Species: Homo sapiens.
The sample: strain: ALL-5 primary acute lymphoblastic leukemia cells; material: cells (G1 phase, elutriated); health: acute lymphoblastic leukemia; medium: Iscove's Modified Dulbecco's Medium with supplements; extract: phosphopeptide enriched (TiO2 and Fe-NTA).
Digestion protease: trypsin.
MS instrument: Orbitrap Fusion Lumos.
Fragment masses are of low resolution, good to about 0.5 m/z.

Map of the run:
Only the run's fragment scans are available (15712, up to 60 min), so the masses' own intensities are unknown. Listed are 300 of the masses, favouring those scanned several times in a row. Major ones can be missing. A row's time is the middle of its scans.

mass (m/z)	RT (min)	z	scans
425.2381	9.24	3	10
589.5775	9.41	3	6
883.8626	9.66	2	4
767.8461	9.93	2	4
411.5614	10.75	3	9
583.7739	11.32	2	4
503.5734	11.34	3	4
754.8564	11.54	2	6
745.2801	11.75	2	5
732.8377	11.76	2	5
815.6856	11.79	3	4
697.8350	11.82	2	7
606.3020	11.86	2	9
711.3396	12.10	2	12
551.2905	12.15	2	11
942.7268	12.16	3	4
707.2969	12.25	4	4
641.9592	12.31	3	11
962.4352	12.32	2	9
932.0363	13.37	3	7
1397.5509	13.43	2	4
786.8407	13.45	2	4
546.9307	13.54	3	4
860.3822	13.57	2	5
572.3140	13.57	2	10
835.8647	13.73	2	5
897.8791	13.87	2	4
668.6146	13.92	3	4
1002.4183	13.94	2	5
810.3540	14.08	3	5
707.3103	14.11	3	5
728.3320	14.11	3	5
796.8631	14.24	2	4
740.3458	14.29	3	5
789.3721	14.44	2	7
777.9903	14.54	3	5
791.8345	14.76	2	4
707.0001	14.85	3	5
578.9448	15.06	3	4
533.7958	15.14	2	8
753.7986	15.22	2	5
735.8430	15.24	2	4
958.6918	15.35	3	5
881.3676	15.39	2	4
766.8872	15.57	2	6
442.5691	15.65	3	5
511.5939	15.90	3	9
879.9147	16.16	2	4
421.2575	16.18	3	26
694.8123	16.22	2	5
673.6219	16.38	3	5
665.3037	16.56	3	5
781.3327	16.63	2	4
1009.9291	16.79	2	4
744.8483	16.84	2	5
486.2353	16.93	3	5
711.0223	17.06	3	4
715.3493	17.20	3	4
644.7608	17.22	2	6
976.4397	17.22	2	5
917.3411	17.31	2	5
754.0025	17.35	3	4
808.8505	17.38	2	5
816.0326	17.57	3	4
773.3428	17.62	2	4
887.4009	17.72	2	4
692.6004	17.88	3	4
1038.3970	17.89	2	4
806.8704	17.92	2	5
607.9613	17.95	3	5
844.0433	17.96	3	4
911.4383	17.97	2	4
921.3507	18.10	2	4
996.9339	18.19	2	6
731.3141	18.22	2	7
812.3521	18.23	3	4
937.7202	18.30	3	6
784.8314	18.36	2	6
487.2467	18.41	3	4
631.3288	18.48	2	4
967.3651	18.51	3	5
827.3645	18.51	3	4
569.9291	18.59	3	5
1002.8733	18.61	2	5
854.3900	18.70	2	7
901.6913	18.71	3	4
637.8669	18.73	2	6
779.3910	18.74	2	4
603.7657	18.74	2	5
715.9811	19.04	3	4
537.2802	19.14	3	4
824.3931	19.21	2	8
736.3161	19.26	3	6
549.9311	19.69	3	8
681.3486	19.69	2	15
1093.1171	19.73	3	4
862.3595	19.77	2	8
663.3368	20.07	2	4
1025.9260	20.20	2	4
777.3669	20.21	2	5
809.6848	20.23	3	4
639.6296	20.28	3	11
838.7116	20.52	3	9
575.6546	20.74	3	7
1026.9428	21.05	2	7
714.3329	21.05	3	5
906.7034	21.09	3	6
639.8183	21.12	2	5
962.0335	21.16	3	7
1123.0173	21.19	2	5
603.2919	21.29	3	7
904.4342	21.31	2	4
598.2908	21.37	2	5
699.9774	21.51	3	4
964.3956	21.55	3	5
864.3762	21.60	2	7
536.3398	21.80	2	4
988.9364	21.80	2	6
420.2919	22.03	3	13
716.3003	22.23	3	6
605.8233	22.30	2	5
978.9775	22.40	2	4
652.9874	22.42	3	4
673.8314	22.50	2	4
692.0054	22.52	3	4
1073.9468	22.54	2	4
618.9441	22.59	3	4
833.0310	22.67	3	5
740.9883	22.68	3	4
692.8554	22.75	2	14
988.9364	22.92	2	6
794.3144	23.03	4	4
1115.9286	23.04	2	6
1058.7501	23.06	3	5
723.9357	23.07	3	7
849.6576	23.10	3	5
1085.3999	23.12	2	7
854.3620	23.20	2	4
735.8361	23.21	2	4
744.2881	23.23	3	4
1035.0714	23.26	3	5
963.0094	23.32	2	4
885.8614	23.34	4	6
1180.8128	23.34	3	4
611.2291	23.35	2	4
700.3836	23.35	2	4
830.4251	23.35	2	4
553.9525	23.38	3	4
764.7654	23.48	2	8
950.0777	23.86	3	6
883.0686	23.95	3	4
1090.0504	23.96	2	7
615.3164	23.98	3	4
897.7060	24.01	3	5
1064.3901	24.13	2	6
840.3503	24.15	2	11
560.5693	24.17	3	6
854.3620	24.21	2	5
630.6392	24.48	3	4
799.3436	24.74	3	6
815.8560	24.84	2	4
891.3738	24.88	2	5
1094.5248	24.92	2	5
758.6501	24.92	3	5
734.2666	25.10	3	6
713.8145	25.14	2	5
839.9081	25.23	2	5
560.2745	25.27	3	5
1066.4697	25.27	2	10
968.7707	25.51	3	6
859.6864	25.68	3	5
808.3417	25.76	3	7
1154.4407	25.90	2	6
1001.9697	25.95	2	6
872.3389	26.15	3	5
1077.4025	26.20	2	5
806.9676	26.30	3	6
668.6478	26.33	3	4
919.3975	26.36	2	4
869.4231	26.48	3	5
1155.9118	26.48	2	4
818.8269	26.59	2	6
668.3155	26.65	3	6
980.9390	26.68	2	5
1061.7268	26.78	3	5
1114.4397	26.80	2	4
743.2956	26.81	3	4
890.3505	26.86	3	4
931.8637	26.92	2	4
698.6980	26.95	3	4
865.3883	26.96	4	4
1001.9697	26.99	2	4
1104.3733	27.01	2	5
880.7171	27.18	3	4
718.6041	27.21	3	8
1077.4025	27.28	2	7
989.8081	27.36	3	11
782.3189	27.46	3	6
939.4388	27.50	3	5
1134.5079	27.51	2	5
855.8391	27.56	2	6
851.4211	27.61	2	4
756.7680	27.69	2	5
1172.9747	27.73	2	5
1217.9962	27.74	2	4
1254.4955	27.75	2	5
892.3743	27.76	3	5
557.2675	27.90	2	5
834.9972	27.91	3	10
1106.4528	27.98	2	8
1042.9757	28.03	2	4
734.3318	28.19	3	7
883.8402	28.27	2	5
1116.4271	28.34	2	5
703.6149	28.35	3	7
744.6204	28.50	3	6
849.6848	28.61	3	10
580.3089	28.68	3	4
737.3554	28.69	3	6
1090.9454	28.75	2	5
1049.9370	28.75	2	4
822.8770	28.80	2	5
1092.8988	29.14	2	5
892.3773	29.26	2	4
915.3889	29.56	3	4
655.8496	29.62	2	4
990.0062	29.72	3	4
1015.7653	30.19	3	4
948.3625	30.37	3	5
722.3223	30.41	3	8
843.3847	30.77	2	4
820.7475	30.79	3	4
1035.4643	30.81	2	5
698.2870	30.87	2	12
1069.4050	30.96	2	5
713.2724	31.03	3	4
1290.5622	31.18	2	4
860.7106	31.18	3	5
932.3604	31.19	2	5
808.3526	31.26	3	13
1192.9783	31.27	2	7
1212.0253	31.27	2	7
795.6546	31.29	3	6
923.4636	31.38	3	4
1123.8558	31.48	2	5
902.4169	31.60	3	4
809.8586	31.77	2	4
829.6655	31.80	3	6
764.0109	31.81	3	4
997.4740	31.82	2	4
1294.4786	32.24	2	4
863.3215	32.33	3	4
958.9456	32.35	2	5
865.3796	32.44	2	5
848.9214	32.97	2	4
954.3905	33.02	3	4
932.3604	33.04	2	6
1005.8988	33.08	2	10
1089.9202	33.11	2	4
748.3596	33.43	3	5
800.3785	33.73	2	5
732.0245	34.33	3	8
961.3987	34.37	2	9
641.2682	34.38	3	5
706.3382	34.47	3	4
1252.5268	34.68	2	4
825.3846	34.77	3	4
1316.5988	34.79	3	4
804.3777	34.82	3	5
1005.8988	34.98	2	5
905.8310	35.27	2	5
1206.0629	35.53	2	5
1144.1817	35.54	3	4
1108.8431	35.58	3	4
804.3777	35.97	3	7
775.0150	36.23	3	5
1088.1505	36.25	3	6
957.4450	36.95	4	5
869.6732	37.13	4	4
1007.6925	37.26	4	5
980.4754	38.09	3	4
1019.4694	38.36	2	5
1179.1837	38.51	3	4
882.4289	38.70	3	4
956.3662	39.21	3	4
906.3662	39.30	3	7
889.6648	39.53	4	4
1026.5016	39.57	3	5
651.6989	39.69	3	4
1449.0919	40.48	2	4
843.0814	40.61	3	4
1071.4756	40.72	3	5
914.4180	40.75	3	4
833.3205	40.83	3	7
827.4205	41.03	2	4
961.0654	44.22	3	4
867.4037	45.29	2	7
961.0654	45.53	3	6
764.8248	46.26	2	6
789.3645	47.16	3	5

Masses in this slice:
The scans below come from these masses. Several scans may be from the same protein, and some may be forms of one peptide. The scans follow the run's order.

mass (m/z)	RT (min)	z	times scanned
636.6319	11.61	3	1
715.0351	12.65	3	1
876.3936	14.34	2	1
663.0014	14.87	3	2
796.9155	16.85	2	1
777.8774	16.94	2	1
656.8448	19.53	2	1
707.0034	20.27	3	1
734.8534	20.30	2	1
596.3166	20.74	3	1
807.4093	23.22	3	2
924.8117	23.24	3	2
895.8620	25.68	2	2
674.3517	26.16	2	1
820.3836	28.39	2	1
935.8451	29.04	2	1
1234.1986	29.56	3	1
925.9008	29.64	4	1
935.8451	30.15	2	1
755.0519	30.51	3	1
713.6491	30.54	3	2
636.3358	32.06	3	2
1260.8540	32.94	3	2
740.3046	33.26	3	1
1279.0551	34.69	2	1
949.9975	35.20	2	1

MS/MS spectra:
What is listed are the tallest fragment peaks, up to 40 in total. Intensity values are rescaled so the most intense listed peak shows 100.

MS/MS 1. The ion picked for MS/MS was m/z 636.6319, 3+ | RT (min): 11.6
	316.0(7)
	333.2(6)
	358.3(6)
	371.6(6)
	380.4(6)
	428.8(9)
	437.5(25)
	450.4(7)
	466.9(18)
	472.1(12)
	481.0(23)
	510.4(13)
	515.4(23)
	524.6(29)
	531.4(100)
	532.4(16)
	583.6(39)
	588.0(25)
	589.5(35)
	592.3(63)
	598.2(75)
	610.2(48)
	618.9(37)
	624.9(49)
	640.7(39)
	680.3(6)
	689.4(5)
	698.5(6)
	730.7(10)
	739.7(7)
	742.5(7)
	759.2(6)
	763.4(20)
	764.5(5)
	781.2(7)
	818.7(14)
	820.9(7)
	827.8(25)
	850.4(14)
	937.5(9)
Peptide candidates:
1. [TMT6plex]-RSNATNSSYS[Phospho]PTTGR [highly likely, 95%]
What each peak is: y3 at 333.2; a1 at 358.3; b5++ at 380.4; b6++ at 437.5; b7++ at 481.0; b8-H2O++ at 515.4; b8++ at 524.6; y5 at 531.4; y5 isotope at 532.4; b10-H3PO4++ at 640.7; b12-H3PO4++ at 739.7; b5-NH3 at 742.5; b5 at 759.2; y7-H3PO4 at 763.4; y7-H3PO4 isotope at 764.5; b14-H3PO4++ at 818.7; y8-H3PO4 at 850.4; y9-H3PO4 at 937.5

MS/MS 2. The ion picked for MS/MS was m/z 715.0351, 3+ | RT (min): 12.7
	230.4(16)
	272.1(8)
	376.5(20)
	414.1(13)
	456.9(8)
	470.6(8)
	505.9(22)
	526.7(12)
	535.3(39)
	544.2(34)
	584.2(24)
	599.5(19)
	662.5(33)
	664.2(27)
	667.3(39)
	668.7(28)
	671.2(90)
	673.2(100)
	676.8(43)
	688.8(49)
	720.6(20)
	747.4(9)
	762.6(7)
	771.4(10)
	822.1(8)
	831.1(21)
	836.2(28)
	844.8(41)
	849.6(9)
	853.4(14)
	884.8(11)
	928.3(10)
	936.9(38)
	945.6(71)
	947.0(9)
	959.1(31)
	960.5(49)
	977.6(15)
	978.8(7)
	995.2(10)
Peptide candidates:
1. [TMT6plex]-RRSQS[Phospho]IEQESQEK[TMT6plex] [more likely than not, 75%]
2. [TMT6plex]-RRS[Phospho]QSIEQESQEK[TMT6plex] [less likely, 20%]
What each peak is (top candidate): b2++ at 272.1; y1 at 376.5; b5-H3PO4++ at 414.1; b6-H3PO4++ at 470.6; y4 at 720.6; y5 at 849.6; b12++ at 884.8; y6 at 977.6

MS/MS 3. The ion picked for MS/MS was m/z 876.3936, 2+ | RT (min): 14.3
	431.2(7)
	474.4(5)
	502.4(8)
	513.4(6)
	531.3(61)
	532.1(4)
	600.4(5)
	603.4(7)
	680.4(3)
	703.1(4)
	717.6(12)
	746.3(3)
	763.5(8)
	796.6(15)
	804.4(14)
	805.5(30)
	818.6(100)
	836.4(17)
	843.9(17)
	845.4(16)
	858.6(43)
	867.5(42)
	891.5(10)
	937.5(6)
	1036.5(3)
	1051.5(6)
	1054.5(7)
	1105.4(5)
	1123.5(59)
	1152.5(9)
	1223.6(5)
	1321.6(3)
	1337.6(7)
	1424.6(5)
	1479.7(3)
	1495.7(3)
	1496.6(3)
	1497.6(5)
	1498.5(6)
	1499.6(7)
Peptide candidates:
1. [TMT6plex]-SNATNSSYS[Phospho]PTTGR [almost certain, 99%]
What each peak is: b2 at 431.2; a3 at 474.4; b3 at 502.4; y5-H2O at 513.4; y5 at 531.3; y5 isotope at 532.1; y6-H3PO4 at 600.4; b4 at 603.4; y6-H2O at 680.4; b5 at 717.6; y7-H3PO4 at 763.5; b6 at 804.4; prec-H2O++ at 867.5; b7 at 891.5; y9-H3PO4 at 937.5; b8-H2O at 1036.5; y10-H3PO4 at 1051.5; b8 at 1054.5; b9-H3PO4 at 1123.5; y11-H3PO4 at 1152.5; y12-H3PO4 at 1223.6; y13-H3PO4 at 1337.6; b13-H3PO4 at 1479.7

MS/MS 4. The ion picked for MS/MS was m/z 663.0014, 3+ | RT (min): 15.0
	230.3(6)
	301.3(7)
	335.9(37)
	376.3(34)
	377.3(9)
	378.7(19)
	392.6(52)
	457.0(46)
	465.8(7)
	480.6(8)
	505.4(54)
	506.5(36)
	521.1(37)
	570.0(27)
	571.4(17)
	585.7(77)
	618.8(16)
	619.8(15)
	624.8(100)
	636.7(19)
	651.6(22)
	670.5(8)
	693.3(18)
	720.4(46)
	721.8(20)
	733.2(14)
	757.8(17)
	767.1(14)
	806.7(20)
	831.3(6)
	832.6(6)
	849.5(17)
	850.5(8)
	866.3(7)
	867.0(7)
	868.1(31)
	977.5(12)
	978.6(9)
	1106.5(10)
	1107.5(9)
Peptide candidates:
1. [TMT6plex]-RSQS[Phospho]IEQESQEK[TMT6plex] [more likely than not, 75%]
2. [TMT6plex]-RS[Phospho]QSIEQESQEK[TMT6plex] [less likely, 25%]
What each peak is (top candidate): b3++ at 301.3; b4-H3PO4++ at 335.9; y1 at 376.3; y1 isotope at 377.3; b5-H3PO4++ at 392.6; b6-H3PO4++ at 457.0; y2 at 505.4; b7-H3PO4++ at 521.1; b7++ at 570.0; b8-H3PO4++ at 585.7; b4-H3PO4 at 670.5; y4 at 720.4; b10-H2O++ or b10-NH3++ at 733.2; y10++ or b11-H3PO4++ at 757.8; b11++ at 806.7; y5-H2O at 831.3; y5-NH3 at 832.6; y5 at 849.5; y5 isotope at 850.5; y6 at 977.5; y6 isotope at 978.6; y7 at 1106.5

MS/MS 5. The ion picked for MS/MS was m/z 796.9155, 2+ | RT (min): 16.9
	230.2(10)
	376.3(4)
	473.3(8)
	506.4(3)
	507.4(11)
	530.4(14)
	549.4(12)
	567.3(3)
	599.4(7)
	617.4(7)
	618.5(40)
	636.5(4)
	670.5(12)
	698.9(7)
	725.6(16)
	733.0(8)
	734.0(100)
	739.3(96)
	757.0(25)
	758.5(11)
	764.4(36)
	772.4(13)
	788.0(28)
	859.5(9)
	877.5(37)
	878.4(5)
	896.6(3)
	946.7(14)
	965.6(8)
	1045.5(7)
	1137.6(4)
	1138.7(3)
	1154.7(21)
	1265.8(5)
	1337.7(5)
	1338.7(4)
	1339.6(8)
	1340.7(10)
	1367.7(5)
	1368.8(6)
Peptide candidates:
1. [TMT6plex]-YRS[Phospho]PYSGPK[TMT6plex] [highly likely, 85%]
2. [TMT6plex]-YRSPYS[Phospho]GPK[TMT6plex] [less likely, 10%]
What each peak is (top candidate): y1 at 376.3; y2 at 473.3; y3 at 530.4; b2 at 549.4; y4-H2O at 599.4; y4 at 617.4; b3-H3PO4 at 618.5; prec-H2O++ at 788.0; y6-H2O at 859.5; y6 at 877.5; y7-H3PO4 at 946.7; b6-H3PO4 at 965.6; b6-H2O at 1045.5

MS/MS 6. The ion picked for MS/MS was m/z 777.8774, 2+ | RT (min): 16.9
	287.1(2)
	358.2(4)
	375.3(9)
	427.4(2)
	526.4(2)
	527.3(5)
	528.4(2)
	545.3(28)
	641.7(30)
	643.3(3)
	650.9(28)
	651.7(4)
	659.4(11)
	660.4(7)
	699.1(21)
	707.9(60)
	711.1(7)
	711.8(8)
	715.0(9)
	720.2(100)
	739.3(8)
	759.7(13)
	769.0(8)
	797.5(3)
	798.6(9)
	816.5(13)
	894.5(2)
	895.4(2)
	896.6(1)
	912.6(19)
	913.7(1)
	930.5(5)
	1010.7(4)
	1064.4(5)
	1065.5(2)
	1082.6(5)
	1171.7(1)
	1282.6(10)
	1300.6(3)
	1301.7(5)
Peptide candidates:
1. [TMT6plex]-GAS[Phospho]VDRDLQER [almost certain, 99%]
What each peak is: b2 at 358.2; b3-H3PO4 at 427.4; b4-H3PO4 at 526.4; y4-H2O at 527.3; y4 at 545.3; b10-H3PO4++ or b5-H3PO4 at 641.7; y5-NH3 at 643.3; b5 at 739.3; prec-H2O++ at 769.0; b6-H3PO4 at 797.5; y6-H2O at 798.6; y6 at 816.5; b7-H3PO4 at 912.6; b7 at 1010.7; b10-H3PO4 at 1282.6

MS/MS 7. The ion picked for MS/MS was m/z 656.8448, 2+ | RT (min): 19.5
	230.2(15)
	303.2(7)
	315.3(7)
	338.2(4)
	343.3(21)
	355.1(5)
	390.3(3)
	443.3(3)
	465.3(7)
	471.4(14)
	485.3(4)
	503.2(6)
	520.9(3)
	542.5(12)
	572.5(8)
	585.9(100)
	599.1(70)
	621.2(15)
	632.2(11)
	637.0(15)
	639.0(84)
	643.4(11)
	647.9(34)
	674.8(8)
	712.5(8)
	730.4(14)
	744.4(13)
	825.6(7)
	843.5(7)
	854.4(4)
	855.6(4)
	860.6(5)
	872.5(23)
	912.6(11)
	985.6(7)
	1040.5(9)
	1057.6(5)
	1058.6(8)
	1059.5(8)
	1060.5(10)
Peptide candidates:
1. [TMT6plex]-LQATSIS[Phospho]QR [highly likely, 95%]
2. [TMT6plex]-LQATS[Phospho]ISQR [less likely, 5%]
What each peak is (top candidate): y2 at 303.2; a1 at 315.3; b1 at 343.3; a2 at 443.3; b2 at 471.4; y4-H3PO4 at 485.3; b3 at 542.5; b4 at 643.4; prec-H2O++ at 647.9; b5-H2O at 712.5; b5 at 730.4; y7-H3PO4 at 744.4; b6-H2O at 825.6; b6 at 843.5; y8-H3PO4 at 872.5; b7-H3PO4 at 912.6; b8-H3PO4 at 1040.5

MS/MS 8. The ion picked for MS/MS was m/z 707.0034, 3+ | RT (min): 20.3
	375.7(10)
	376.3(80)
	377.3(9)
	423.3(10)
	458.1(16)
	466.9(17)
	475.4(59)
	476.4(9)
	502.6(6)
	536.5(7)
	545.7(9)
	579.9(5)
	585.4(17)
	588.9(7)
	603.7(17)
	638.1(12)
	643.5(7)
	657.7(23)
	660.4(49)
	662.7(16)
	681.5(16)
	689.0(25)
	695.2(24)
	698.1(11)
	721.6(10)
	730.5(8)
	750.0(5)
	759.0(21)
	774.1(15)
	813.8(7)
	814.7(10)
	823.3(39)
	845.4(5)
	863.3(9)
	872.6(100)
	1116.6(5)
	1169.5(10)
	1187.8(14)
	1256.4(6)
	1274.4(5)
Peptide candidates:
1. [TMT6plex]-LDSSDS[Phospho]DSASGQGQVK[TMT6plex] [about even, 40%]
2. [TMT6plex]-LDSS[Phospho]DSDSASGQGQVK[TMT6plex] [less likely, 30%]
3. [TMT6plex]-LDS[Phospho]SDSDSASGQGQVK[TMT6plex] [less likely, 25%]
What each peak is (top candidate): y1 at 376.3; y1 isotope at 377.3; y6++ at 423.3; y7++ at 466.9; y2 at 475.4; y2 isotope at 476.4; y8++ at 502.6; b9-H3PO4++ or y9++ at 545.7; y3-H2O or b9-H2O++ at 585.4; b10-H3PO4++ at 588.9; y10++ or y3 at 603.7; b10++ or y11-H3PO4++ at 638.1; y4-NH3 at 643.5; y4 at 660.4; b12-H3PO4++ at 681.5; b12++ at 730.5; b13-H2O++ at 750.0; b13++ at 759.0; b14-H3PO4++ at 774.1; b14-H2O++ at 813.8; y6 at 845.4; b15-H2O++ at 863.3; b15++ at 872.6; b8 at 1116.6; b9-H2O at 1169.5; b10-H2O at 1256.4; b10 at 1274.4

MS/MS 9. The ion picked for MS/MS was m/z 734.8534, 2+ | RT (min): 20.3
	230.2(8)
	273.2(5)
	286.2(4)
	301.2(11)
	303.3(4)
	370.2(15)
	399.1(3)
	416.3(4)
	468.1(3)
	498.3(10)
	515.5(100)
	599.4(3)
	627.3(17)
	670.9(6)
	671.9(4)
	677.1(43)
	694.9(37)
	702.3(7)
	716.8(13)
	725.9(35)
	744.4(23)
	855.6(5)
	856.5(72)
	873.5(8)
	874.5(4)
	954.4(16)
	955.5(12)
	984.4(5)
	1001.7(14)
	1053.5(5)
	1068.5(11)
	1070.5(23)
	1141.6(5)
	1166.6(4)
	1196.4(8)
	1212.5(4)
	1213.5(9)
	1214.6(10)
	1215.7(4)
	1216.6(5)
Peptide candidates:
1. [TMT6plex]-AS[Phospho]QEGGDVLGAR [almost certain, 99%]
What each peak is: a1 at 273.2; y3-NH3 at 286.2; b1 at 301.2; y3 at 303.3; b2-H3PO4 at 370.2; y4 at 416.3; b2 at 468.1; b3-H3PO4 or y5-NH3 at 498.3; y5 at 515.5; b4-H3PO4 at 627.3; prec-H2O++ at 725.9; y8 at 744.4; y9-H2O at 855.6; b7-H3PO4 or y9-NH3 at 856.5; y9 at 873.5; y9 isotope at 874.5; b7 at 954.4; y10-NH3 at 984.4; y10 at 1001.7; b8 at 1053.5; b9-H3PO4 at 1068.5; y11-H3PO4 at 1070.5; b9 at 1166.6

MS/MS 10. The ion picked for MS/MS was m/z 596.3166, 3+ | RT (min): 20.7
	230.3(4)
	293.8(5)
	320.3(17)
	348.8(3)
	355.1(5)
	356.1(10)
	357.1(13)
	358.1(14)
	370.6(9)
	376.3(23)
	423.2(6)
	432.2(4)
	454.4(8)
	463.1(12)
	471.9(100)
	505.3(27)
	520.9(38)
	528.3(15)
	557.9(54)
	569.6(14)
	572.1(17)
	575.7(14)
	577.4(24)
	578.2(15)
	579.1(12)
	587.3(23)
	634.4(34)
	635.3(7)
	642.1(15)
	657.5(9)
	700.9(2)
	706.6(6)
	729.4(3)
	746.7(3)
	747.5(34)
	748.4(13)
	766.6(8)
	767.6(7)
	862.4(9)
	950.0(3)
Peptide candidates:
1. [TMT6plex]-RLAS[Phospho]TSDIEEK[TMT6plex] [highly likely, 95%]
What each peak is: b4-H3PO4++ at 320.3; b5-H3PO4++ at 370.6; y1 at 376.3; b6-H2O++ at 454.4; b6++ at 463.1; b7-H3PO4++ at 471.9; y2 at 505.3; b7++ at 520.9; b8-H3PO4++ at 528.3; b8++ at 577.4; y3 at 634.4; y3 isotope at 635.3; b9++ at 642.1; b10-H3PO4++ at 657.5; b10++ at 706.6; y4-H2O at 729.4; y4 at 747.5; y4 isotope at 748.4; y5 at 862.4

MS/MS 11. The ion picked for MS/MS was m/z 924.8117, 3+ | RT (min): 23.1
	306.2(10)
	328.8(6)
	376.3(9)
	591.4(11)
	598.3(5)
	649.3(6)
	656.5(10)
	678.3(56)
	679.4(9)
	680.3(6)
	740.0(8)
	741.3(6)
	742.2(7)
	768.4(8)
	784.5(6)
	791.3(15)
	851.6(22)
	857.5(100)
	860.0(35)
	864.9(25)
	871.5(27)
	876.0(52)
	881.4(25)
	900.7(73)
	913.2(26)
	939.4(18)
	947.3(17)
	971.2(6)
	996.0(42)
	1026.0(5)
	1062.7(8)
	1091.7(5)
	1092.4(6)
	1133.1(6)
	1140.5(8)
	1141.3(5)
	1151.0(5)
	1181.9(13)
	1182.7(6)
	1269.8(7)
Peptide candidates:
1. [TMT6plex]-K[TMT6plex]S[Phospho]PLIESTANMDNNQSQK[TMT6plex] [highly likely, 85%]
2. [TMT6plex]-K[TMT6plex]SPLIES[Phospho]TANMDNNQSQK[TMT6plex] [less likely, 15%]
What each peak is (top candidate): b2-H3PO4++ at 328.8; y1 at 376.3; y3 at 591.4; b7-H3PO4++ at 598.3; b8-H3PO4++ at 649.3; b2-H3PO4 at 656.5; b10-H3PO4++ at 741.3; b3 at 851.6; b12-H3PO4++ at 864.9; y6 at 947.3; y7 at 1062.7; b15++ at 1091.7

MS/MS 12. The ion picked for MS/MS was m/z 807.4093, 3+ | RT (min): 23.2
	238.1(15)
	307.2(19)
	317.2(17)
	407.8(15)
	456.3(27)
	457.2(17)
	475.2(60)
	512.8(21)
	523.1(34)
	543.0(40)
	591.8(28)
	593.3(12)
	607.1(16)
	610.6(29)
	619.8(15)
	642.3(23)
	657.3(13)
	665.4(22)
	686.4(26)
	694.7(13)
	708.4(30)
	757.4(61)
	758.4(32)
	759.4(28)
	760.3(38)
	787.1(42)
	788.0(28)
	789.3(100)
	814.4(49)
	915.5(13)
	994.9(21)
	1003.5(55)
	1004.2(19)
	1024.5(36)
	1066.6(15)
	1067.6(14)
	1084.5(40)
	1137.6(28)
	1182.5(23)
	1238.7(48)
Peptide candidates:
1. [TMT6plex]-SPSGGAAGPLLTPS[Phospho]QSLDGSRR [about even, 45%]
2. [TMT6plex]-SPSGGAAGPLLTPSQS[Phospho]LDGSRR [about even, 40%]
3. [TMT6plex]-SPSGGAAGPLLTPSQSLDGS[Phospho]RR [less likely, 5%]
What each peak is (top candidate): y4++ at 238.1; b1 at 317.2; b8++ at 407.8; b9++ at 456.3; y4 at 475.2; b10++ at 512.8; y10-H3PO4++ or y9++ at 543.0; y10++ at 591.8; y11-H3PO4++ at 593.3; b12++ at 619.8; y11++ at 642.3; b6 at 686.4; b7 at 757.4; b7 isotope at 758.4; b8 at 814.4; y21-H3PO4++ at 1003.5; y20++ at 1004.2; b10 at 1024.5; y10-H3PO4 at 1084.5; b11 at 1137.6; y10 at 1182.5; b12 at 1238.7

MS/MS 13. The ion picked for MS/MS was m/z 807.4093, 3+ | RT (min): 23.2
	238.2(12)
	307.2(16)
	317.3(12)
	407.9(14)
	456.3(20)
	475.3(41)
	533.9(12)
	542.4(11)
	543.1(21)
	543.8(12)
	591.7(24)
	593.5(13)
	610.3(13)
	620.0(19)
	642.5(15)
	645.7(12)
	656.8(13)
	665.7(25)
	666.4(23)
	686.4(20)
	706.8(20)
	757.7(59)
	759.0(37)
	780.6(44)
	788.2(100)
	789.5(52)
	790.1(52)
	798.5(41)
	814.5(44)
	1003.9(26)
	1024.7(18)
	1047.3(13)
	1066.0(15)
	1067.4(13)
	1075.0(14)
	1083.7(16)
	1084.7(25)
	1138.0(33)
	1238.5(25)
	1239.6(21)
Peptide candidates:
1. [TMT6plex]-SPSGGAAGPLLTPS[Phospho]QSLDGSRR [about even, 50%]
2. [TMT6plex]-SPSGGAAGPLLTPSQS[Phospho]LDGSRR [about even, 45%]
What each peak is (top candidate): y4++ at 238.2; b1 at 317.3; b8++ at 407.9; b9++ at 456.3; y4 at 475.3; y10-H3PO4++ or y9++ at 543.1; y10++ at 591.7; y11-H3PO4++ at 593.5; b12++ at 620.0; y11++ at 642.5; b6 at 686.4; b7 at 757.7; y7 at 790.1; b8 at 814.5; y20++ or y21-H3PO4++ at 1003.9; b10 at 1024.7; b21-H3PO4++ at 1075.0; y10-H3PO4 at 1084.7

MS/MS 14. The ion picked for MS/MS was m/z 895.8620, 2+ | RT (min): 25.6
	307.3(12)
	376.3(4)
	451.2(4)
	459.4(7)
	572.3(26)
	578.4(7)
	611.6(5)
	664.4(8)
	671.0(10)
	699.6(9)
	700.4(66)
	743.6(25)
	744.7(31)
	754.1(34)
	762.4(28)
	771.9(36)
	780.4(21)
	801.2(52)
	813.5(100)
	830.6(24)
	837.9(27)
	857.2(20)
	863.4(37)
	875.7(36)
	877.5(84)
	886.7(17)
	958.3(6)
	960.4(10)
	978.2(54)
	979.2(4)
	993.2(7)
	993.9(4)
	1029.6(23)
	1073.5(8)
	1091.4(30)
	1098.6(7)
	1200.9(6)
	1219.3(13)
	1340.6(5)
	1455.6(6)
Peptide candidates:
1. [TMT6plex]-NDLQLSES[Phospho]GSDSDD [more likely than not, 75%]
2. [TMT6plex]-NDLQLSESGS[Phospho]DSDD [less likely, 20%]
What each peak is (top candidate): y4 at 451.2; b2 at 459.4; b3 at 572.3; y7-H3PO4 at 664.4; b4 at 700.4; y7 at 762.4; b5 at 813.5; prec-H2O++ at 886.7; y9-H2O at 960.4; y9 at 978.2; y9 isotope at 979.2; y10-H3PO4 at 993.2; b7 at 1029.6; y10-H2O at 1073.5; y10 at 1091.4; b8-H3PO4 at 1098.6; y11 at 1219.3; b10 at 1340.6; b11 at 1455.6

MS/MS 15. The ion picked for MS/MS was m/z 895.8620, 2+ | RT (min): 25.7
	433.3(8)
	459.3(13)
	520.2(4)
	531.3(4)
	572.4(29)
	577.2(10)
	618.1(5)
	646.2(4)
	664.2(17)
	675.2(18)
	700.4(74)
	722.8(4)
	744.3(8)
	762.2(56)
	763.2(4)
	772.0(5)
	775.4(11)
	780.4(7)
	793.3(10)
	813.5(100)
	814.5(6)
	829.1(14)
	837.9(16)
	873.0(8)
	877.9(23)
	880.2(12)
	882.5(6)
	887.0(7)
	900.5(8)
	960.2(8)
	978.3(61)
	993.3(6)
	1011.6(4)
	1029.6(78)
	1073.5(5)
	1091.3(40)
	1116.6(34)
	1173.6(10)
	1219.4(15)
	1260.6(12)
Peptide candidates:
1. [TMT6plex]-NDLQLSESGSDS[Phospho]DD [highly likely, 95%]
2. [TMT6plex]-NDLQLSESGS[Phospho]DSDD [less likely, 5%]
What each peak is (top candidate): y4-H3PO4 at 433.3; b2 at 459.3; y5-H3PO4 at 520.2; y4 at 531.3; b3 at 572.4; y6-H3PO4 at 577.2; y5 at 618.1; y7-H3PO4 at 664.2; y6 at 675.2; b4 at 700.4; y7-H2O at 744.3; y7 at 762.2; y7 isotope at 763.2; y8-H3PO4 at 793.3; b5 at 813.5; b5 isotope at 814.5; y9-H3PO4 at 880.2; b6-H2O at 882.5; prec-H2O++ at 887.0; b6 at 900.5; y9-H2O at 960.2; y9 at 978.3; y10-H3PO4 at 993.3; b7-H2O at 1011.6; b7 at 1029.6; y10-H2O at 1073.5; y10 at 1091.3; b8 at 1116.6; b9 at 1173.6; y11 at 1219.4; b10 at 1260.6

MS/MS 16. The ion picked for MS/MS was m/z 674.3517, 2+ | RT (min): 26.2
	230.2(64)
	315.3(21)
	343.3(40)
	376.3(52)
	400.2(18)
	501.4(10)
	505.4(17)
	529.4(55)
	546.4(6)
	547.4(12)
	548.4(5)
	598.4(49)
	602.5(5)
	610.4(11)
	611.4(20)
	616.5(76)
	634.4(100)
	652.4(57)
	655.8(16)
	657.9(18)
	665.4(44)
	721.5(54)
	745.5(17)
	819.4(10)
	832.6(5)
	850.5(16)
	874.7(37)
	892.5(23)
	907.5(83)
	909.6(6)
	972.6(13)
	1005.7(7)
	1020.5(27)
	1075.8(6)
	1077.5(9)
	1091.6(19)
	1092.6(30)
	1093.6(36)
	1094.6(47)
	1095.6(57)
Peptide candidates:
1. [TMT6plex]-LGES[Phospho]FEK[TMT6plex] [almost certain, 99%]
What each peak is: a1 at 315.3; b1 at 343.3; y1 at 376.3; b2 at 400.2; a3 at 501.4; y2 at 505.4; b3 at 529.4; b4-H3PO4 at 598.4; y3-H2O at 634.4; y3 at 652.4; prec-H2O++ at 665.4; y4-H3PO4 at 721.5; b5-H3PO4 at 745.5; y4 at 819.4; y5-H3PO4 at 850.5; y6-H3PO4 at 907.5; b6 at 972.6

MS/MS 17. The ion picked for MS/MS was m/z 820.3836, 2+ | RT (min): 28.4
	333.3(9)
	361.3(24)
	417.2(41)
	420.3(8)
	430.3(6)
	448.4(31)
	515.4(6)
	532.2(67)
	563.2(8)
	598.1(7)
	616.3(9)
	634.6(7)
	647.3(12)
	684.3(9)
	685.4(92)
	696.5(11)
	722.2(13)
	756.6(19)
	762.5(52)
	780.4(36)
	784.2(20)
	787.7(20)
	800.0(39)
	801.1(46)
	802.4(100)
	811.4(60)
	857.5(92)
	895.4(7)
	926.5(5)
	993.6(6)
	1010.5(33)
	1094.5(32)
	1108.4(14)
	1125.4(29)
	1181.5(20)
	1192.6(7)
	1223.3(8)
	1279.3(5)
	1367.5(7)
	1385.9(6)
Peptide candidates:
1. [TMT6plex]-MSPAS[Phospho]PIDDIER [almost certain, 99%]
What each peak is: a1 at 333.3; b1 at 361.3; y3 at 417.2; a2 at 420.3; b2-H2O at 430.3; b2 at 448.4; y4-NH3 at 515.4; y4 at 532.2; b4-H2O at 598.1; b4 at 616.3; y5 at 647.3; b5-H3PO4 at 685.4; prec-H2O++ at 811.4; y7 at 857.5; b7-H3PO4 at 895.4; y8-H3PO4 at 926.5; b7 at 993.6; b8-H3PO4 at 1010.5; y10-H3PO4 at 1094.5; b8 at 1108.4; b9-H3PO4 at 1125.4; y11-H3PO4 at 1181.5; y10 at 1192.6; b9 at 1223.3; y11 at 1279.3; b11-H3PO4 at 1367.5

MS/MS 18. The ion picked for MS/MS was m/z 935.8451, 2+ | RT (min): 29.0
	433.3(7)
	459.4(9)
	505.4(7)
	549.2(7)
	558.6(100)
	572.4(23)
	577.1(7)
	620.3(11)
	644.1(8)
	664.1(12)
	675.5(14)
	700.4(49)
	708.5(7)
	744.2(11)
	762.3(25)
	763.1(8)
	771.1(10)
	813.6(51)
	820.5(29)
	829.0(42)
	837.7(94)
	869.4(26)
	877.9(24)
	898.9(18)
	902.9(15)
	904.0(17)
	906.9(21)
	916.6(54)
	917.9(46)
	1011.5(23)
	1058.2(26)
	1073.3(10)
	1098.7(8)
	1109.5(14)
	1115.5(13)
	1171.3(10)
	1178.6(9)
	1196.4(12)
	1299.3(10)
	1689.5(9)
Relative to scan 15, this peptide measures about 79.97 Da heavier. Recurring here: that scan's b2, b3, b4, b5 and y7. Moved by the same mass: that scan's b7 to 1109.5, y9 to 1058.2, y10 to 1171.3, y11 to 1299.3.
Peptide candidates:
1. [TMT6plex]-NDLQLS[Phospho]ESGSDS[Phospho]DD [about even, 60%]
2. [TMT6plex]-NDLQLS[Phospho]ESGS[Phospho]DSDD [about even, 40%]
What each peak is (top candidate): y4-H3PO4 at 433.3; b2 at 459.4; b3 at 572.4; y6-H3PO4 at 577.1; b4 at 700.4; y7-H2O at 744.2; y7 at 762.3; y7 isotope at 763.1; b5 at 813.6; b7-H3PO4 at 1011.5; y9 at 1058.2; y10-H3PO4 at 1073.3; b8-H3PO4 at 1098.7; b7 at 1109.5; y10 at 1171.3; b8-H2O at 1178.6; y11 at 1299.3

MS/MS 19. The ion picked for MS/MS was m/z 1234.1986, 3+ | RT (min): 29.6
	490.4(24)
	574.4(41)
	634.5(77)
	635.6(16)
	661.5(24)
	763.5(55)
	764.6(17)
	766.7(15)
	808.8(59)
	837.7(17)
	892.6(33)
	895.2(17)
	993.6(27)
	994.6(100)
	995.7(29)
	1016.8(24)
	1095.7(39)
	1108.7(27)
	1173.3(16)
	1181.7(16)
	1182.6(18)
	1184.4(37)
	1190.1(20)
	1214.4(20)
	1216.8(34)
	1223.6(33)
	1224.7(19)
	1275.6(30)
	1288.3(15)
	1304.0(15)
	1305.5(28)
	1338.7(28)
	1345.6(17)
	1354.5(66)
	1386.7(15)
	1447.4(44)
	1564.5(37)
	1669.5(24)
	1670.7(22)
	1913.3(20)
Peptide candidates:
1. [TMT6plex]-STGVSFWTQDSDENEQEQQS[Phospho]DTEEGSNK[TMT6plex] [highly likely, 95%]
What each peak is: y2 at 490.4; b4 at 574.4; y4 at 634.5; y4 isotope at 635.6; b5 at 661.5; y5 at 763.5; y5 isotope at 764.6; y11++ at 766.7; y6 at 892.6; y13++ at 895.2; y7 at 993.6; b7 at 994.6; b7 isotope at 995.7; y15++ at 1016.8; b8 at 1095.7; y8 at 1108.7; b9 at 1223.6; b9 isotope at 1224.7; y9 at 1275.6; b20-H2O++ at 1288.3; y21-H3PO4++ or b21-H3PO4++ at 1305.5; b10 at 1338.7; y21++ or b21++ at 1354.5; y10-NH3 at 1386.7; y22++ at 1447.4; y24++ at 1564.5

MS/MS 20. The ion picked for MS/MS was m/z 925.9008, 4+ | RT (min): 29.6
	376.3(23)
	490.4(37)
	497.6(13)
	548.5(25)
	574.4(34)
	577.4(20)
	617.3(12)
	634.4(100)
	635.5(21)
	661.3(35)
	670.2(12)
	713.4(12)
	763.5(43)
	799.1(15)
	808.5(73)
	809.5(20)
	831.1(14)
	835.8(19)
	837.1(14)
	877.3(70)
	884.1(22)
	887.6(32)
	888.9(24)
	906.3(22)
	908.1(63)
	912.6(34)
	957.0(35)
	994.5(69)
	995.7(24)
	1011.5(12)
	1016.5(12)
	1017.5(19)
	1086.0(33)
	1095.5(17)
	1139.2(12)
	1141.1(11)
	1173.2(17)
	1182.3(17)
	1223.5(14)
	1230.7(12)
The same neutral mass as scan 19, in a different charge state and at about the same time. The peaks in common include scan 19's b5, b7, b8, b9, y2, y4, y5 and y15++.
Peptide candidates:
1. [TMT6plex]-STGVSFWTQDSDENEQEQQS[Phospho]DTEEGSNK[TMT6plex] [more likely than not, 70%]
2. [TMT6plex]-STGVSFWTQDSDENEQEQQSDT[Phospho]EEGSNK[TMT6plex] [less likely, 25%]
What each peak is (top candidate): y1 at 376.3; y2 at 490.4; b4 at 574.4; y3 at 577.4; y4-NH3 at 617.3; y4 at 634.4; y4 isotope at 635.5; b5 at 661.3; b11++ at 713.4; y5 at 763.5; b6 at 808.5; b6 isotope at 809.5; y12++ at 831.1; b15++ at 957.0; b7 at 994.5; b7 isotope at 995.7; y15++ at 1016.5; b8 at 1095.5; y18-H2O++ at 1173.2; y18++ at 1182.3; b9 at 1223.5; y19-H2O++ at 1230.7

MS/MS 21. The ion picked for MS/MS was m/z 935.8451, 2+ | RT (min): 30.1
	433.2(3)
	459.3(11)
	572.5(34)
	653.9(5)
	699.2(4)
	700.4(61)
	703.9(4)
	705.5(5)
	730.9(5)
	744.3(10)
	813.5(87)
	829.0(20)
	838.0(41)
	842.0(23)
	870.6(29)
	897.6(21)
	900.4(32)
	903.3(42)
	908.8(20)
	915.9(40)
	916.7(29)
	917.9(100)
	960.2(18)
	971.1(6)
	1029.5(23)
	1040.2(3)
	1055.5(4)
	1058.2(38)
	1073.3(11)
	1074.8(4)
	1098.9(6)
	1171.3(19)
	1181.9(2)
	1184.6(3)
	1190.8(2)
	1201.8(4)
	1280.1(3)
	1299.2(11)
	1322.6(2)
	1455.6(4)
Against scan 15, the neutral mass is about 79.97 Da heavier. Shared peaks include that scan's b2, b3, b4, b5, b6 and b7. Moved by the same mass: scan 15's y7 to 842.0, y9 to 1058.2, y10 to 1171.3, y11 to 1299.2.
Peptide candidates:
1. [TMT6plex]-NDLQLSES[Phospho]GSDS[Phospho]DD [about even, 55%]
2. [TMT6plex]-NDLQLSESGS[Phospho]DS[Phospho]DD [less likely, 35%]
3. [TMT6plex]-NDLQLSES[Phospho]GS[Phospho]DSDD [less likely, 10%]
What each peak is (top candidate): y4-H3PO4 at 433.2; b2 at 459.3; b3 at 572.5; b4 at 700.4; y7-H3PO4 at 744.3; b5 at 813.5; y7 at 842.0; b6 at 900.4; y9-H3PO4 at 960.2; y8 at 971.1; b7 at 1029.5; y9-H2O at 1040.2; y9 at 1058.2; y10-H3PO4 at 1073.3; y10 at 1171.3; y11 at 1299.2; b10-H2O at 1322.6; b11 at 1455.6

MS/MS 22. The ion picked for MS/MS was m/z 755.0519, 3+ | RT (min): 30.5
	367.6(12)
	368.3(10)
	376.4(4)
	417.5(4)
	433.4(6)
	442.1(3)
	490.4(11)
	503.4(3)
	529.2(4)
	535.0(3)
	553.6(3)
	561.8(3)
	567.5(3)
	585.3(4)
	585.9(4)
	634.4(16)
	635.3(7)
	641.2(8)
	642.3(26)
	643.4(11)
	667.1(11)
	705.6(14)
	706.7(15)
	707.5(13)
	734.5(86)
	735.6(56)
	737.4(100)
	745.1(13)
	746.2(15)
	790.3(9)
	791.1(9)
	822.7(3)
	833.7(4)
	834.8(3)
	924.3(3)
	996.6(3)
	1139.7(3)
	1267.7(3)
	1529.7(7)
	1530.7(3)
Peptide candidates:
1. [TMT6plex]-TES[Phospho]LPSSQQYVPFGGK[TMT6plex] [about even, 60%]
2. [TMT6plex]-TESLPS[Phospho]SQQYVPFGGK[TMT6plex] [less likely, 25%]
3. [TMT6plex]-T[Phospho]ESLPSSQQYVPFGGK[TMT6plex] [less likely, 5%]
4. [TMT6plex]-TESLPSS[Phospho]QQYVPFGGK[TMT6plex] [less likely, 5%]
What each peak is (top candidate): y5++ at 367.6; y1 at 376.4; y6++ at 417.5; y2 at 433.4; y3 at 490.4; b3-H3PO4 at 529.2; b9-H3PO4++ at 585.3; b9++ at 634.4; b4-H3PO4 at 642.3; b4-H3PO4 isotope at 643.4; b10-H3PO4++ at 667.1; y5 at 734.5; y6 at 833.7; y7 at 996.6; b8 at 1139.7; b9 at 1267.7; b11 at 1529.7; b11 isotope at 1530.7

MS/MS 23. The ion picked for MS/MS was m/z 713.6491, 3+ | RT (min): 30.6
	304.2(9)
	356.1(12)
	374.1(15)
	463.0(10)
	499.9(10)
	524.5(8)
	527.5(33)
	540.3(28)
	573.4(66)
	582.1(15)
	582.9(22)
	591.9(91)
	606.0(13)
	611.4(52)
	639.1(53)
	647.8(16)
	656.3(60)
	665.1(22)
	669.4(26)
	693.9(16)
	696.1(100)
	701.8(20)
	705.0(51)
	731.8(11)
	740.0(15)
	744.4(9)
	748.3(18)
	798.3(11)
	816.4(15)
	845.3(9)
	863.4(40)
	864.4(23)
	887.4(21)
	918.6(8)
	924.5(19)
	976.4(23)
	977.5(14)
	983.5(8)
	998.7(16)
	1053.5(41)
Peptide candidates:
1. [TMT6plex]-TDAS[Phospho]SASSFLDSDELER [less likely, 25%]
2. [TMT6plex]-TDASS[Phospho]ASSFLDSDELER [less likely, 25%]
3. [TMT6plex]-TDASSAS[Phospho]SFLDSDELER [less likely, 20%]
4. [TMT6plex]-TDASSASS[Phospho]FLDSDELER [less likely, 15%]
What each peak is (top candidate): y2 at 304.2; b8-H2O++ at 499.9; b9-H2O++ at 573.4; b9++ at 582.1; y10++ at 606.0; b10++ at 639.1; b11++ at 696.1; b12++ at 740.0; b6-H3PO4 at 744.4; y6 at 748.3; y7-H2O at 845.3; y7 at 863.4; y7 isotope at 864.4; b15++ at 918.6; y8 at 976.4; y8 isotope at 977.5

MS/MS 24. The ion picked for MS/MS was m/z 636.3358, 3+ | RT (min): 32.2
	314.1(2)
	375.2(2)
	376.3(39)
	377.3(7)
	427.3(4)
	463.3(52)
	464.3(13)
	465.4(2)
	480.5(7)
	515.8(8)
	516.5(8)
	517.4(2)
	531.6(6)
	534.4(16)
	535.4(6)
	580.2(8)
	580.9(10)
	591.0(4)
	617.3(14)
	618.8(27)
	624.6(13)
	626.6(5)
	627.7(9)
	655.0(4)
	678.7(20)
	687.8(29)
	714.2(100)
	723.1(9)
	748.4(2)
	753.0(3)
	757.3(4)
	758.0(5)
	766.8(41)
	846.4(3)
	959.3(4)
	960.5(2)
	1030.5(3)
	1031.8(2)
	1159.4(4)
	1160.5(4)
Peptide candidates:
1. [TMT6plex]-TGSY[Phospho]GALAEITASK[TMT6plex] [highly likely, 90%]
2. [TMT6plex]-TGS[Phospho]YGALAEITASK[TMT6plex] [less likely, 5%]
What each peak is (top candidate): y1 at 376.3; y1 isotope at 377.3; y2 at 463.3; y2 isotope at 464.3; b7++ at 480.5; b8++ at 515.8; y8++ at 531.6; y3 at 534.4; y3 isotope at 535.4; b9++ at 580.2; y4-H2O at 617.3; b11++ at 687.8; b12-H2O++ at 714.2; b12++ at 723.1; y5 at 748.4; b13++ at 766.8; b6 at 846.4; b7 at 959.3; b7 isotope at 960.5; b8 at 1030.5; b9 at 1159.4; b9 isotope at 1160.5

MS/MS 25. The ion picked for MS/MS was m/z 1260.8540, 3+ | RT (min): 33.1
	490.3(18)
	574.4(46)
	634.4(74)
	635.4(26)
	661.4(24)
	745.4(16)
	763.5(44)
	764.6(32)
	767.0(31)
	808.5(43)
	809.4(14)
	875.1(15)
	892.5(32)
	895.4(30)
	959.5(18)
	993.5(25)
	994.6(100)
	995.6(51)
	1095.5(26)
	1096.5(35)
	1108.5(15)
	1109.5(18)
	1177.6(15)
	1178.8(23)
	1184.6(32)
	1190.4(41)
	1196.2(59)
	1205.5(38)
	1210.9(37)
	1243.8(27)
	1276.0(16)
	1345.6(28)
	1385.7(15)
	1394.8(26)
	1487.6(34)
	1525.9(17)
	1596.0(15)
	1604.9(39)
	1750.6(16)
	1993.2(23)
Against scan 19, the neutral mass is about 79.97 Da heavier. Shared peaks include that scan's b7, b8, y2, y4, y5, y6, y7 and y8.
Peptide candidates:
1. [TMT6plex]-STGVSFWTQDS[Phospho]DENEQEQQS[Phospho]DTEEGSNK[TMT6plex] [highly likely, 95%]
What each peak is: y2 at 490.3; b4 at 574.4; y4 at 634.4; y4 isotope at 635.4; b5 at 661.4; y5-H2O at 745.4; y5 at 763.5; b6 at 808.5; b6 isotope at 809.4; y6 at 892.5; y14++ at 959.5; y7 at 993.5; b7 at 994.6; b7 isotope at 995.6; b8 at 1095.5; y8 at 1108.5; y9-H3PO4 at 1177.6; b21++ at 1394.8

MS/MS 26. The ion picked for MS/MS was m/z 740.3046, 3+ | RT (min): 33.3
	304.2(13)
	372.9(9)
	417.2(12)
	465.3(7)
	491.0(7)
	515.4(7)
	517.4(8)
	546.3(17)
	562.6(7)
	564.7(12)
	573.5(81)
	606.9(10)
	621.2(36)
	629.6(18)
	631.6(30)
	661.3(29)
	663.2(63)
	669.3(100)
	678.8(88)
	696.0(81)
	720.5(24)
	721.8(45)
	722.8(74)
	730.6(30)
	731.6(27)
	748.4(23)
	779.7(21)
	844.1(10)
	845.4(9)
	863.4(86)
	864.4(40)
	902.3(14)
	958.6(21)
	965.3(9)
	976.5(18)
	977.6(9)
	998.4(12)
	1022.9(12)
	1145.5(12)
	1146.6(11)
Peptide candidates:
1. [TMT6plex]-TDASS[Phospho]ASS[Phospho]FLDSDELER [less likely, 25%]
2. [TMT6plex]-TDAS[Phospho]SASS[Phospho]FLDSDELER [less likely, 20%]
3. [TMT6plex]-TDAS[Phospho]SAS[Phospho]SFLDSDELER [less likely, 15%]
4. [TMT6plex]-TDASS[Phospho]AS[Phospho]SFLDSDELER [less likely, 15%]
What each peak is (top candidate): y2 at 304.2; b6-H3PO4++ at 372.9; y3 at 417.2; b7++ at 465.3; b3 at 517.4; y4 at 546.3; y9++ at 562.6; b9-H3PO4++ at 573.5; b10-H3PO4++ at 629.6; y5 at 661.3; b10++ at 678.8; y6 at 748.4; b12++ at 779.7; y7-H2O at 845.4; y7 at 863.4; y7 isotope at 864.4; b14++ at 902.3; b15++ at 958.6; y8 at 976.5; y8 isotope at 977.6; b8-H3PO4 at 998.4; b16++ at 1022.9; b9-H3PO4 at 1145.5; b9-H3PO4 isotope at 1146.6

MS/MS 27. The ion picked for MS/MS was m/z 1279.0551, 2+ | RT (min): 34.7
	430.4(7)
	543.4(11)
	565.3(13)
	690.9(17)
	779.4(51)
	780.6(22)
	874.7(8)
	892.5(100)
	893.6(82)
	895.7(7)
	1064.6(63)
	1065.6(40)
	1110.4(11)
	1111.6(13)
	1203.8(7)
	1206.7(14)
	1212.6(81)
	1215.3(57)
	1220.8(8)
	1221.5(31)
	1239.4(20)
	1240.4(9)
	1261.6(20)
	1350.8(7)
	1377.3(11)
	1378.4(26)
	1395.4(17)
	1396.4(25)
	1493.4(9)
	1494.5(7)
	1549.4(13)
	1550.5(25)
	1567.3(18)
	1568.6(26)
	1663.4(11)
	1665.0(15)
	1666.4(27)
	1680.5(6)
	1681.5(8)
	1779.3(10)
Peptide candidates:
1. [TMT6plex]-LSLFSDGDSS[Phospho]ESEDTLSSSER [more likely than not, 75%]
2. [TMT6plex]-LSLFSDGDS[Phospho]SESEDTLSSSER [less likely, 20%]
What each peak is (top candidate): b2 at 430.4; b3 at 543.4; y5 at 565.3; y7 at 779.4; y7 isotope at 780.6; b6-H2O at 874.7; b6 at 892.5; b8 at 1064.6; b8 isotope at 1065.6; y10 at 1110.4; b10-H3PO4 at 1220.8; y11 at 1239.4; y11 isotope at 1240.4; y13-H3PO4 at 1395.4; y13 at 1493.4; y13 isotope at 1494.5; b14-H3PO4 at 1680.5

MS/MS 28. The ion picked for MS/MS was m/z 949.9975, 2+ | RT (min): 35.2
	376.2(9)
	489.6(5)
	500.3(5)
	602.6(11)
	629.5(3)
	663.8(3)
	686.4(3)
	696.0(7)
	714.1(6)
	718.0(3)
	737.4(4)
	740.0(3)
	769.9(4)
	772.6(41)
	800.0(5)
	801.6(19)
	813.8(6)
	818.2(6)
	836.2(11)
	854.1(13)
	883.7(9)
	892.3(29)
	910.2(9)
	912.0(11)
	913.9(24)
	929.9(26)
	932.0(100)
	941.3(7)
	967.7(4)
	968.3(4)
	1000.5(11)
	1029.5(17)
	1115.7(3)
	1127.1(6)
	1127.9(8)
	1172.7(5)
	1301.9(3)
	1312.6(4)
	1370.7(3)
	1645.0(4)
Peptide candidates:
1. [TMT6plex]-SNS[Phospho]EGDLDGLILK[TMT6plex] [about even, 50%]
2. [TMT6plex]-S[Phospho]NSEGDLDGLILK[TMT6plex] [about even, 45%]
What each peak is (top candidate): y1 at 376.2; y2 at 489.6; b3-H3PO4 at 500.3; y3 at 602.6; b4-H3PO4 at 629.5; b5-H3PO4 at 686.4; y5 at 772.6; b6-H3PO4 at 801.6; y7 at 1000.5; b8-H3PO4 at 1029.5; y8 at 1115.7; y9 at 1172.7; y10 at 1301.9; b11-H3PO4 at 1312.6; y11-H3PO4 at 1370.7

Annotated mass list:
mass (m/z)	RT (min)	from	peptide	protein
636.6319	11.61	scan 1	[TMT6plex]-RSNATNSSYS[Phospho]PTTGR	TIAM1
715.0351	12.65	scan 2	[TMT6plex]-RRSQS[Phospho]IEQESQEK[TMT6plex] (site uncertain)	PRPF38B
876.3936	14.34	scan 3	[TMT6plex]-SNATNSSYS[Phospho]PTTGR	TIAM1
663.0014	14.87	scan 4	[TMT6plex]-RSQS[Phospho]IEQESQEK[TMT6plex] (site uncertain)	PRPF38B
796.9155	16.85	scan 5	[TMT6plex]-YRS[Phospho]PYSGPK[TMT6plex] (site uncertain)	RBM39
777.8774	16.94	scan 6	[TMT6plex]-GAS[Phospho]VDRDLQER	TIAM1
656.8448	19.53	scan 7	[TMT6plex]-LQATSIS[Phospho]QR (site uncertain)	TIAM1
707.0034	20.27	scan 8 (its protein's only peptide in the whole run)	[TMT6plex]-LDSSDS[Phospho]DSASGQGQVK[TMT6plex] (site uncertain)	SNAPC1 (rests on one peptide)
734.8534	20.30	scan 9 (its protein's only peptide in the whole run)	[TMT6plex]-AS[Phospho]QEGGDVLGAR	LDLRAP1 (rests on one peptide)
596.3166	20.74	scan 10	[TMT6plex]-RLAS[Phospho]TSDIEEK[TMT6plex]	PPP1R12A
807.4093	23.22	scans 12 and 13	[TMT6plex]-SPSGGAAGPLLTPS[Phospho]QSLDGSRR (site uncertain)	KCTD12
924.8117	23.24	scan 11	[TMT6plex]-K[TMT6plex]S[Phospho]PLIESTANMDNNQSQK[TMT6plex] (site uncertain)	PPP1R12A
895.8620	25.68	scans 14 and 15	[TMT6plex]-NDLQLSESGSDS[Phospho]DD (site uncertain)	EAF2 (or a close relative)
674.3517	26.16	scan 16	[TMT6plex]-LGES[Phospho]FEK[TMT6plex]	EAF2 (or a close relative)
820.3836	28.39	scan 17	[TMT6plex]-MSPAS[Phospho]PIDDIER	EAF2
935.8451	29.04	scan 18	[TMT6plex]-NDLQLS[Phospho]ESGSDS[Phospho]DD (site uncertain)	EAF2 (or a close relative)
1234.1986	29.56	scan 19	[TMT6plex]-STGVSFWTQDSDENEQEQQS[Phospho]DTEEGSNK[TMT6plex]	PPP1R12A
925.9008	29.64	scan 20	[TMT6plex]-STGVSFWTQDSDENEQEQQS[Phospho]DTEEGSNK[TMT6plex] (site uncertain)	PPP1R12A
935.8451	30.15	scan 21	[TMT6plex]-NDLQLSES[Phospho]GSDS[Phospho]DD (site uncertain)	EAF2 (or a close relative)
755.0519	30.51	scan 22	[TMT6plex]-TES[Phospho]LPSSQQYVPFGGK[TMT6plex] (site uncertain)	TIAM1
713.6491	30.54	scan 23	[TMT6plex]-TDAS[Phospho]SASSFLDSDELER (site uncertain)	RBM39
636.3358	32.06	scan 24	[TMT6plex]-TGSY[Phospho]GALAEITASK[TMT6plex] (site uncertain)	PPP1R12A
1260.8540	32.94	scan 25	[TMT6plex]-STGVSFWTQDS[Phospho]DENEQEQQS[Phospho]DTEEGSNK[TMT6plex]	PPP1R12A
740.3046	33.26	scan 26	[TMT6plex]-TDASS[Phospho]ASS[Phospho]FLDSDELER (only a guess)	RBM39, if the peptide is right
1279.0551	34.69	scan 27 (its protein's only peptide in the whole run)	[TMT6plex]-LSLFSDGDSS[Phospho]ESEDTLSSSER (site uncertain)	VRK3 (rests on one peptide)
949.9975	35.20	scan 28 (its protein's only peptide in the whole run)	[TMT6plex]-SNS[Phospho]EGDLDGLILK[TMT6plex] (site uncertain)	ZNF84 (rests on one peptide)

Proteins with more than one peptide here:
- Scans 1, 3, 6, 7 and 22: 5 peptides of Rho guanine nucleotide exchange factor TIAM1 (TIAM1, Q13009). These scans cover residues 349-363, 1405-1420 and 1517-1536 of its 1591 residues.
- Scans 2 and 4: 2 peptides of Pre-mRNA-splicing factor 38B (PRPF38B, Q5VTL8). These scans cover residues 525-537 of its 546 residues.
- Scans 5 and 23: 2 peptides of RNA-binding protein 39 (RBM39, Q14498). These scans cover residues 95-103 and 330-346 of its 530 residues. Scan 26 may belong here too.
- Scans 10, 11, 19, 20, 24 and 25: 4 peptides of Protein phosphatase 1 regulatory subunit 12A (PPP1R12A, O14974). These scans cover residues 298-315, 443-456, 504-514 and 852-879 of its 1030 residues.
- Scans 14, 15, 16, 17, 18 and 21: 3 peptides of ELL-associated factor 2 (EAF2, Q96CJ1). These scans cover residues 19-25, 150-161 and 247-260 of its 260 residues. 2 of the peptides could also come from a close relative.